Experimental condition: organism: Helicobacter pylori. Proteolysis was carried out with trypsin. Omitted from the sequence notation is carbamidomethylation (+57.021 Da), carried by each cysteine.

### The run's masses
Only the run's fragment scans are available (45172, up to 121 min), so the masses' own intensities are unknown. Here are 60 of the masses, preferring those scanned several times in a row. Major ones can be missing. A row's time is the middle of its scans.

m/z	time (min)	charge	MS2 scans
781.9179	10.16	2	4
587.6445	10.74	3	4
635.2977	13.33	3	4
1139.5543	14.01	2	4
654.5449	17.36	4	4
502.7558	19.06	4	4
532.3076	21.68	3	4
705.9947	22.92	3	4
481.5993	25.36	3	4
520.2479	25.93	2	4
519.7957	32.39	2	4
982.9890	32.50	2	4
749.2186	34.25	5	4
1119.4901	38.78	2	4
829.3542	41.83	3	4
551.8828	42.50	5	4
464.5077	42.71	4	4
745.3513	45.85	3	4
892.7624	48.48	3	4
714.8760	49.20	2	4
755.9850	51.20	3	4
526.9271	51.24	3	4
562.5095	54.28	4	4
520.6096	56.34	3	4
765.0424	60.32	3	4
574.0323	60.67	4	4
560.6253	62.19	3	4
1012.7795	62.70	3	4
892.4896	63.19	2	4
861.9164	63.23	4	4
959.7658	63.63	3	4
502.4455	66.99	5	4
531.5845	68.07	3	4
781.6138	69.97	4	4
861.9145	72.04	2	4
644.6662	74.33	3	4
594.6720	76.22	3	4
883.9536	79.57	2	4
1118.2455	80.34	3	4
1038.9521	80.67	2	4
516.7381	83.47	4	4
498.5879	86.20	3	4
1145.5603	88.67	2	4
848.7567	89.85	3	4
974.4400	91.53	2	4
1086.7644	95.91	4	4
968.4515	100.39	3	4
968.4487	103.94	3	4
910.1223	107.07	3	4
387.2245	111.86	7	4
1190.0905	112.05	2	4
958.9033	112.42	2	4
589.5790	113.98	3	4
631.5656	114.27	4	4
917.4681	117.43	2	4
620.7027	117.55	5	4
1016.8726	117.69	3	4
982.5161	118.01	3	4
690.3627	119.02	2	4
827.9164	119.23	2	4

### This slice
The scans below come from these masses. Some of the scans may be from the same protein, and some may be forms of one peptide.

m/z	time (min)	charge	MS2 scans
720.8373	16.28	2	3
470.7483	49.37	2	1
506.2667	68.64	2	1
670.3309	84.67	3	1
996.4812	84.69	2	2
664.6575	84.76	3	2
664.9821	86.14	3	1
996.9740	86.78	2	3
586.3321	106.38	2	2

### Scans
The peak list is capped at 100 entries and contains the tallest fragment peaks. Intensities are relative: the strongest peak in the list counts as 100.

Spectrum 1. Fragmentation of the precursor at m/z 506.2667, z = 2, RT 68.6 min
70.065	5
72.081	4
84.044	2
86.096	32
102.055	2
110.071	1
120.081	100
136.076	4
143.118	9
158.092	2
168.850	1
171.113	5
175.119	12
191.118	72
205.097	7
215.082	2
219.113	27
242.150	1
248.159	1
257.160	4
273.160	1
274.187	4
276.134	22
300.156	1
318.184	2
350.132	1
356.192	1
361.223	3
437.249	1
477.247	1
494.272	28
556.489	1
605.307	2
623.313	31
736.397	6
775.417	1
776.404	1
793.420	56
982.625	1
Peak labels:
* 72.08 = V immonium
* 84.04 = E-H2O immonium
* 86.10 = L/I immonium
* 102.06 = E immonium
* 120.08 = F immonium
* 136.08 = Y immonium
* 143.12 = int. GL-CO
* 158.09 = y1-NH3
* 171.11 = int. GL
* 175.12 = y1
* 191.12 = a2
* 205.10 = int. FG
* 219.11 = b2
* 257.16 = y2-NH3
* 274.19 = y2
* 276.13 = b3
* 300.16 = int. GLE
* 318.18 = int. FGL
* 350.13 = int. EGY
* 437.25 = y3
* 477.25 = y4-NH3
* 494.27 = y4
* 605.31 = y5-H2O
* 623.31 = y5
* 736.40 = y6
* 793.42 = y7
Matches:
#1 AFGLEGYVR: confident
From: Aminotransferase (B0X56_00165, A0ABD6QZB1)

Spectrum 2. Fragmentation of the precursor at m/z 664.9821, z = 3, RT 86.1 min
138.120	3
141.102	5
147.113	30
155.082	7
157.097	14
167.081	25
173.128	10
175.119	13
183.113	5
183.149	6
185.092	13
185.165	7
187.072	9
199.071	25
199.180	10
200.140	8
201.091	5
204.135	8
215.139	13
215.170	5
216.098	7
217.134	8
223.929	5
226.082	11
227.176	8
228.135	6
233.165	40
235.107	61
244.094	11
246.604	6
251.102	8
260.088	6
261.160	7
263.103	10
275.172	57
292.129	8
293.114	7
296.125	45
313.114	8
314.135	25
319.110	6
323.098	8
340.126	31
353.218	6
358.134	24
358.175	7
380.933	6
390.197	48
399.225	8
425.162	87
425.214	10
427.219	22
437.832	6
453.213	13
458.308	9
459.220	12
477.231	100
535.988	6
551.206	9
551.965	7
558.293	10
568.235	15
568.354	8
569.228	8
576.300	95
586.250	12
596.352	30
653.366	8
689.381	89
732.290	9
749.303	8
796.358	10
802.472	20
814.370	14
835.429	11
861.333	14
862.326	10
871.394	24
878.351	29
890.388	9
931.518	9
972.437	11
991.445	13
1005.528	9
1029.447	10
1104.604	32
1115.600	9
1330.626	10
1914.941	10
Peak labels:
* 147.11 = y1
* 157.10 = int. PS-CO
* 167.08 = int. PS-H2O
* 185.09 = int. PS
* 199.18 = int. IL-CO
* 200.14 = y2-H2O
* 216.10 = a2
* 226.08 = b2-H2O
* 227.18 = int. IL
* 228.14 = int. NL
* 244.09 = b2
* 260.09 = int. SN[Deamidated]G
* 275.17 = y3
* 293.11 = int. YE
* 296.13 = int. EPS-H2O
* 314.14 = int. EPS
* 340.13 = b3-H2O
* 358.13 = b3
* 390.20 = y4
* 427.22 = int. PSEI
* 453.21 = b4-H2O
* 459.22 = y5-H2O
* 477.23 = y5
* 558.29 = y11(2+)
* 568.24 = b5-H2O
* 569.23 = b5-NH3
* 576.30 = y6
* 586.25 = b5
* 689.38 = y7
* 732.29 = b6-NH3
* 749.30 = b6
* 802.47 = y8
* 861.33 = b7-NH3
* 878.35 = b7
* 931.52 = y9
* 1115.60 = y11
Matches:
#1 ENNLDYEPSEILVSN[Deamidated]GAK: confident
From: Aminotransferase (B0X56_00165, A0ABD6QZB1)

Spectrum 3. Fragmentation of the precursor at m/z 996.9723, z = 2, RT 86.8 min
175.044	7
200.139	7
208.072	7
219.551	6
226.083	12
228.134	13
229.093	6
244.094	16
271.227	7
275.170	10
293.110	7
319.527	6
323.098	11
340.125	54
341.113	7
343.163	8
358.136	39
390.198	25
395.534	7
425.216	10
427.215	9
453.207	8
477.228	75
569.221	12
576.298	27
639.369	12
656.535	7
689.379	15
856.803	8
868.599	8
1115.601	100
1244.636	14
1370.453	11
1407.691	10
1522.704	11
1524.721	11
The same neutral mass as scan 2, at another charge. Shared peaks include scan 2's b2, b3, y3, y4, y5, y6, y7 and y11.
Peak labels:
* 200.14 = y2-H2O
* 226.08 = b2-H2O
* 228.13 = int. NL
* 229.09 = int. NN
* 244.09 = b2
* 275.17 = y3
* 340.13 = b3-H2O
* 341.11 = b3-NH3
* 343.16 = int. NLD
* 358.14 = b3
* 390.20 = y4
* 427.22 = int. PSEI
* 453.21 = b4-H2O
* 477.23 = y5
* 569.22 = b5-NH3
* 576.30 = y6
* 639.37 = int. PSEILV
* 689.38 = y7
* 1115.60 = y11
* 1244.64 = y12
* 1407.69 = y13
* 1522.70 = y14
Matches:
#1 ENNLDYEPSEILVSN[Deamidated]GAK: confident
From: Aminotransferase (B0X56_00165, A0ABD6QZB1)

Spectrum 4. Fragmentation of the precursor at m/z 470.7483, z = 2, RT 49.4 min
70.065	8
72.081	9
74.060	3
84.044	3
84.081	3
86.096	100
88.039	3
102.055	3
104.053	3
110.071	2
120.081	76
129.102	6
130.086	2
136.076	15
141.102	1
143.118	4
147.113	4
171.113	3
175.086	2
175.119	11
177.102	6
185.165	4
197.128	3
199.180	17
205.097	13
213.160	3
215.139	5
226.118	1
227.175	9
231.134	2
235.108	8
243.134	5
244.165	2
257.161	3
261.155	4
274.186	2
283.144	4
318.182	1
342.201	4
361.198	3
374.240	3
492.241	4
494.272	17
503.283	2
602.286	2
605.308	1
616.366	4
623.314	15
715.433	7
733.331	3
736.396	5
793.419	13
Compared with scan 1, this peptide measures about 71.04 Da lighter. Shared peaks include scan 1's y1, y2, y4, y5, y6 and y7. Moved by the same mass: scan 1's b3 to 205.10 (b2 here).
Peak labels:
* 72.08 = V immonium
* 84.04 = E-H2O immonium
* 86.10 = L/I immonium
* 102.06 = E immonium
* 120.08 = F immonium
* 136.08 = Y immonium
* 143.12 = int. GL-CO
* 171.11 = int. GL
* 175.12 = y1
* 177.10 = a2
* 205.10 = b2
* 215.14 = int. LE-CO
* 243.13 = int. LE
* 257.16 = y2-NH3
* 274.19 = y2
* 318.18 = b3
* 494.27 = y4
* 605.31 = y5-H2O
* 623.31 = y5
* 736.40 = y6
* 793.42 = y7
Matches:
#1 FGLEGYVR: confident
From: Aminotransferase (B0X56_00165, A0ABD6QZB1)

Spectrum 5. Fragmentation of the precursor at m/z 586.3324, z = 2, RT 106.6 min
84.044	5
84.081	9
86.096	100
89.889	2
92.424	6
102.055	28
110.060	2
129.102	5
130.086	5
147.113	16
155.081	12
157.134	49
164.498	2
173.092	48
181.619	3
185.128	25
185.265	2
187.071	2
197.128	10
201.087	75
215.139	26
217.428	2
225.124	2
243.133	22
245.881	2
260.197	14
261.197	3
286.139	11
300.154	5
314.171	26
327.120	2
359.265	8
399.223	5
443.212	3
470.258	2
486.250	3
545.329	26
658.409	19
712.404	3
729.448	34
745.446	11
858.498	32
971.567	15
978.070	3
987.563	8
Peak labels:
* 84.04 = E-H2O immonium
* 84.08 = K-NH3 immonium
* 86.10 = L/I immonium
* 102.06 = E immonium
* 129.10 = y1-H2O
* 130.09 = y1-NH3
* 147.11 = y1
* 157.13 = int. AL-CO
* 173.09 = a2
* 185.13 = int. AL
* 187.07 = int. GE
* 201.09 = b2
* 215.14 = int. EL-CO
* 225.12 = int. EL-H2O
* 243.13 = int. EL
* 260.20 = y2
* 286.14 = int. GEV
* 300.15 = int. LGE
* 314.17 = b3
* 359.27 = y3
* 399.22 = int. LGEV
* 443.21 = b4
* 545.33 = y5
* 658.41 = y6
* 729.45 = y7
* 858.50 = y8
* 971.57 = y9
Matches:
#1 AELEALGEVLK: confident
From: Aminotransferase (B0X56_00165, A0ABD6QZB1)

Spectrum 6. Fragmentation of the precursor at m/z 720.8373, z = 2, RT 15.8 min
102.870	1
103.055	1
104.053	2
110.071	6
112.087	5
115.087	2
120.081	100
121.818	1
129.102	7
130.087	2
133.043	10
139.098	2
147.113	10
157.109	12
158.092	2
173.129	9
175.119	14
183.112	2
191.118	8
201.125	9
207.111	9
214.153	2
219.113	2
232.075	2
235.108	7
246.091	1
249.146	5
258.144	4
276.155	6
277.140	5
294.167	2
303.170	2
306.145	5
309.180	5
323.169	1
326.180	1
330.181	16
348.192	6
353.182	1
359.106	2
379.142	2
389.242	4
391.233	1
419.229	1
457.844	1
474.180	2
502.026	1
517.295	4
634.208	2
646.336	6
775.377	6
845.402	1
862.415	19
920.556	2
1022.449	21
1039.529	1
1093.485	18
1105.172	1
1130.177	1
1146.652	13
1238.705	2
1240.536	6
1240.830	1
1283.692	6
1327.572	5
Peak labels:
* 120.08 = F immonium
* 129.10 = y1-H2O
* 130.09 = y1-NH3
* 133.04 = C(cam) immonium
* 147.11 = y1
* 173.13 = a2
* 183.11 = b2-H2O
* 191.12 = int. FA-CO
* 201.13 = b2
* 207.11 = int. SF-CO
* 219.11 = int. FA
* 232.08 = int. AC
* 235.11 = int. SF
* 258.14 = y2-H2O
* 276.16 = y2
* 306.15 = int. SFA
* 330.18 = b3-H2O
* 348.19 = b3
* 379.14 = int. FAC
* 389.24 = y3
* 391.23 = a4
* 419.23 = b4
* 474.18 = int. SEEQ
* 517.30 = y4
* 646.34 = y5
* 775.38 = y6
* 845.40 = y7-NH3
* 862.42 = y7
* 1022.45 = y8
* 1093.49 = y9
* 1240.54 = y10
* 1327.57 = y11
Matches:
#1 LSFACSEEQIEK: confident
From: Aminotransferase (B0X56_00165, A0ABD6QZB1)

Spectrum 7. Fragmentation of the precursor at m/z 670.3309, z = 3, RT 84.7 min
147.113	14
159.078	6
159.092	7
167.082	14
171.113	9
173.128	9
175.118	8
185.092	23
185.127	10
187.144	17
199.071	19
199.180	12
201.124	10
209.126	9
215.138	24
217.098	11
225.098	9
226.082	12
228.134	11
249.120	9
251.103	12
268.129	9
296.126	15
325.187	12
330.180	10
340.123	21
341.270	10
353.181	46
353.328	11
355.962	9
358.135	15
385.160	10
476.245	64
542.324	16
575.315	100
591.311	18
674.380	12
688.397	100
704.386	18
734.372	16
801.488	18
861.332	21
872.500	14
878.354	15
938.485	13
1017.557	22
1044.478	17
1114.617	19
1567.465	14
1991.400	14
Peak labels:
* 147.11 = y1
* 201.12 = y2-NH3
* 226.08 = b2-H2O
* 228.13 = int. NL
* 340.12 = b3-H2O
* 358.14 = b3
* 476.25 = y5
* 575.32 = y6
* 688.40 = y7
* 801.49 = y8
* 861.33 = b7-NH3
* 878.35 = b7
* 1017.56 = y10
Matches:
#1 ENNLDYELSEILVSNGAK selected as M+1: fairly confident
From: a variant or close relative of Aminotransferase (B0X56_00165, A0ABD6QZB1)

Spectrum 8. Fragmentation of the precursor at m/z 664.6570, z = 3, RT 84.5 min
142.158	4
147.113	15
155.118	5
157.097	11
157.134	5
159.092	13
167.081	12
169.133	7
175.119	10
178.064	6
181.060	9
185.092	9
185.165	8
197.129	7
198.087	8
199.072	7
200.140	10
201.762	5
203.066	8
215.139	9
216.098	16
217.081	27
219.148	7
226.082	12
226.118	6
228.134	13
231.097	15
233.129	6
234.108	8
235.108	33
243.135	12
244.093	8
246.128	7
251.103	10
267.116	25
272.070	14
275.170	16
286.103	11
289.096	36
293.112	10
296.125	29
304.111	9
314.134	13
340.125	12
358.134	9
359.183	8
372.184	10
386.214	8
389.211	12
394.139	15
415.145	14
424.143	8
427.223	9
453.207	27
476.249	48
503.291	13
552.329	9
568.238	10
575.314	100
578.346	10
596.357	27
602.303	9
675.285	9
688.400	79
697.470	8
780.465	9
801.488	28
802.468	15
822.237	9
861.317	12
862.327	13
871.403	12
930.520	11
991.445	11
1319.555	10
Against scan 2, the neutral mass is about 0.98 Da lighter. Recurring here: that scan's b2, b3, y1 and y3. Moved by the same mass: scan 2's y4 to 389.21, y5 to 476.25, y6 to 575.31, y7 to 688.40, y8 to 801.49.
Peak labels:
* 147.11 = y1
* 200.14 = y2-H2O
* 216.10 = a2
* 226.08 = b2-H2O
* 244.09 = b2
* 275.17 = y3
* 296.13 = int. EPS-H2O
* 314.13 = int. EPS
* 340.13 = b3-H2O
* 358.13 = b3
* 372.18 = y4-NH3
* 389.21 = y4
* 453.21 = b4-H2O
* 476.25 = y5
* 568.24 = b5-H2O
* 575.31 = y6
* 688.40 = y7
* 801.49 = y8
* 861.32 = b7-NH3
* 862.33 = b7-NH3 13C
* 930.52 = y9
Matches:
#1 ENNLDYEPSEILVSNGAK: confident
From: Aminotransferase (B0X56_00165, A0ABD6QZB1)

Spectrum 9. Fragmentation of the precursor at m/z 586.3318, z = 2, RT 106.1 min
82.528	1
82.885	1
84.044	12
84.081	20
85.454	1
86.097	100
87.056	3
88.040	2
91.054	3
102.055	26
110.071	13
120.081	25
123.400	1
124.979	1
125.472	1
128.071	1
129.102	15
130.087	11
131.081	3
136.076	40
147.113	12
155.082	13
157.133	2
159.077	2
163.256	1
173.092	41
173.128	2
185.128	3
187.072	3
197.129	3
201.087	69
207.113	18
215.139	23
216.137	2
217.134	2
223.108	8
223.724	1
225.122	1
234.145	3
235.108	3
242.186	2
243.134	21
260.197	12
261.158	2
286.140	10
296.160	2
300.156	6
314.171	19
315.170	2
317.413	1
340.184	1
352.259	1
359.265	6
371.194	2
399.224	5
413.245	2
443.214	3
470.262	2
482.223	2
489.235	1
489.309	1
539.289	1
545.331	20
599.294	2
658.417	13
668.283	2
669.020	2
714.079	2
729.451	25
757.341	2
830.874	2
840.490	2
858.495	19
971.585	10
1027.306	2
Same precursor as scan 5. Shared peaks include scan 5's y1, y2, y3, y5, y6, y7, y8 and y9.
Peak labels:
* 84.04 = E-H2O immonium
* 84.08 = K-NH3 immonium
* 86.10 = L/I immonium
* 102.06 = E immonium
* 129.10 = y1-H2O
* 130.09 = y1-NH3
* 147.11 = y1
* 157.13 = int. AL-CO
* 159.08 = int. GE-CO
* 173.09 = a2
* 185.13 = int. AL
* 187.07 = int. GE
* 201.09 = b2
* 215.14 = int. EL-CO
* 225.12 = int. EL-H2O
* 242.19 = y2-H2O
* 243.13 = int. EL
* 260.20 = y2
* 286.14 = int. GEV
* 296.16 = b3-H2O
* 300.16 = int. LGE
* 314.17 = b3
* 359.27 = y3
* 371.19 = int. EALG
* 399.22 = int. LGEV
* 443.21 = b4
* 545.33 = y5
* 658.42 = y6
* 729.45 = y7
* 840.49 = y8-H2O
* 858.50 = y8
* 971.59 = y9
Matches:
#1 AELEALGEVLK: confident
From: Aminotransferase (B0X56_00165, A0ABD6QZB1)

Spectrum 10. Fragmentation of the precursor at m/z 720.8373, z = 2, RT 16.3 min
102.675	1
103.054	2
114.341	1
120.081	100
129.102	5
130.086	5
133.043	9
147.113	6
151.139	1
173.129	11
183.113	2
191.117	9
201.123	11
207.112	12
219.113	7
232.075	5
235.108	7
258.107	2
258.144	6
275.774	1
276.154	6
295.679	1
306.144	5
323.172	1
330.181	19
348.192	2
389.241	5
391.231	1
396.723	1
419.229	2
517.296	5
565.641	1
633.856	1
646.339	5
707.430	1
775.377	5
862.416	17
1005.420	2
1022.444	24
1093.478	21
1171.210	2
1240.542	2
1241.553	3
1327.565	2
Same precursor as scan 6. Shared peaks include scan 6's y4, y5, y6, y7, y8, y9, y10 and y11.
Peak labels:
* 120.08 = F immonium
* 129.10 = y1-H2O
* 130.09 = y1-NH3
* 133.04 = C(cam) immonium
* 147.11 = y1
* 173.13 = a2
* 183.11 = b2-H2O
* 191.12 = int. FA-CO
* 201.12 = b2
* 207.11 = int. SF-CO
* 219.11 = int. FA
* 232.08 = int. AC
* 235.11 = int. SF
* 258.11 = int. EQ
* 258.14 = y2-H2O
* 276.15 = y2
* 306.14 = int. SFA
* 330.18 = b3-H2O
* 348.19 = b3
* 389.24 = y3
* 391.23 = a4
* 419.23 = b4
* 517.30 = y4
* 646.34 = y5
* 775.38 = y6
* 862.42 = y7
* 1005.42 = y8-NH3
* 1022.44 = y8
* 1093.48 = y9
* 1240.54 = y10
* 1241.55 = y10 13C
* 1327.57 = y11
Matches:
#1 LSFACSEEQIEK: confident
From: Aminotransferase (B0X56_00165, A0ABD6QZB1)

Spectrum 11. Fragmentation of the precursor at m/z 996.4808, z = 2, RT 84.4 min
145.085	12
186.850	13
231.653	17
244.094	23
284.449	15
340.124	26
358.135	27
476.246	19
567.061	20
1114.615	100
Same neutral mass as scan 8, in a different charge state and at about the same time. Recurring here: that scan's b2, b3 and y5.
Peak labels:
* 244.09 = b2
* 340.12 = b3-H2O
* 358.14 = b3
* 476.25 = y5
* 1114.62 = y11
Matches:
#1 ENNLDYEPSEILVSNGAK: tentative
From: Aminotransferase (B0X56_00165, A0ABD6QZB1), if the peptide is right

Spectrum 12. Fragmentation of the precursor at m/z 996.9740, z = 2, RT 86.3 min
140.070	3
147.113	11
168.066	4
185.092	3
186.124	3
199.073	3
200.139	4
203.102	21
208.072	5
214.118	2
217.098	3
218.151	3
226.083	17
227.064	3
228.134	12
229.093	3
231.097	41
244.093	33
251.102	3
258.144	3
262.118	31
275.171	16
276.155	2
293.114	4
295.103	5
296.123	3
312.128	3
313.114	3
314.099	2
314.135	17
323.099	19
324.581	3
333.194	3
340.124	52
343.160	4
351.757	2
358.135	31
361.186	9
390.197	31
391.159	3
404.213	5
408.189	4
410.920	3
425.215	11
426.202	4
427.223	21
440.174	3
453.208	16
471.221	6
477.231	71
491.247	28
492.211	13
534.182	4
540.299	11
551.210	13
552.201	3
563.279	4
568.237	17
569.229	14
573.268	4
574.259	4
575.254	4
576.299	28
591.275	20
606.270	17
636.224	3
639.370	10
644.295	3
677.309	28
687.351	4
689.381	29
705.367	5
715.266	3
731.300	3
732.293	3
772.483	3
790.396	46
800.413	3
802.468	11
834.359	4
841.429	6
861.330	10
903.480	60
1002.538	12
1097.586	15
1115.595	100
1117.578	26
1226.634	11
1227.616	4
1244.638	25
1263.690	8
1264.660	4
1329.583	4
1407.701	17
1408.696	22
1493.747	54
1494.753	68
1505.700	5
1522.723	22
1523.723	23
The same precursor as scan 3. The peaks in common include scan 3's y4, y5, y6, y7, y11, y12, y13 and y14.
Peak labels:
* 147.11 = y1
* 185.09 = int. PS
* 200.14 = y2-H2O
* 218.15 = y2
* 226.08 = b2-H2O
* 227.06 = b2-NH3
* 228.13 = int. NL
* 229.09 = int. NN
* 244.09 = b2
* 258.14 = y3-NH3
* 275.17 = y3
* 293.11 = int. YE
* 296.12 = int. EPS-H2O
* 314.14 = int. EPS
* 340.12 = b3-H2O
* 343.16 = int. NLD
* 358.14 = b3
* 390.20 = y4
* 453.21 = b4-H2O
* 471.22 = b4
* 477.23 = y5
* 540.30 = int. PSEIL
* 568.24 = b5-H2O
* 576.30 = y6
* 639.37 = int. PSEILV
* 689.38 = y7
* 731.30 = b6-H2O
* 802.47 = y8
* 861.33 = b7-NH3
* 1097.59 = y11-H2O
* 1115.60 = y11
* 1226.63 = y12-H2O
* 1227.62 = y12-NH3
* 1244.64 = y12
* 1407.70 = y13
* 1408.70 = y13 13C
* 1505.70 = y14-NH3
* 1522.72 = y14
* 1523.72 = y14 13C
Matches:
#1 ENNLDYEPSEILVSN[Deamidated]GAK: confident
From: Aminotransferase (B0X56_00165, A0ABD6QZB1)

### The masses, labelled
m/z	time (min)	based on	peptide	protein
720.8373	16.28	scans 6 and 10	LSFACSEEQIEK	Aminotransferase (A0ABD6QZB1)
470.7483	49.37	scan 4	FGLEGYVR	Aminotransferase (A0ABD6QZB1)
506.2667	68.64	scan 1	AFGLEGYVR	Aminotransferase (A0ABD6QZB1)
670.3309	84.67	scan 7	ENNLDYELSEILVSNGAK selected as M+1	a variant or close relative of Aminotransferase (A0ABD6QZB1)
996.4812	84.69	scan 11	ENNLDYEPSEILVSNGAK (uncertain)	Aminotransferase (A0ABD6QZB1), if the peptide is right
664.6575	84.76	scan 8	ENNLDYEPSEILVSNGAK	Aminotransferase (A0ABD6QZB1)
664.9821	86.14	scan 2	ENNLDYEPSEILVSN[Deamidated]GAK	Aminotransferase (A0ABD6QZB1)
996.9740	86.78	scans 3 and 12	ENNLDYEPSEILVSN[Deamidated]GAK	Aminotransferase (A0ABD6QZB1)
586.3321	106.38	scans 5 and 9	AELEALGEVLK	Aminotransferase (A0ABD6QZB1)

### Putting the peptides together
- Scans 1, 2, 3, 4, 5, 6, 7, 8, 9, 10 and 12: 6 peptides of Aminotransferase (B0X56_00165, A0ABD6QZB1) or of its close relatives. Scan 11 may belong here too.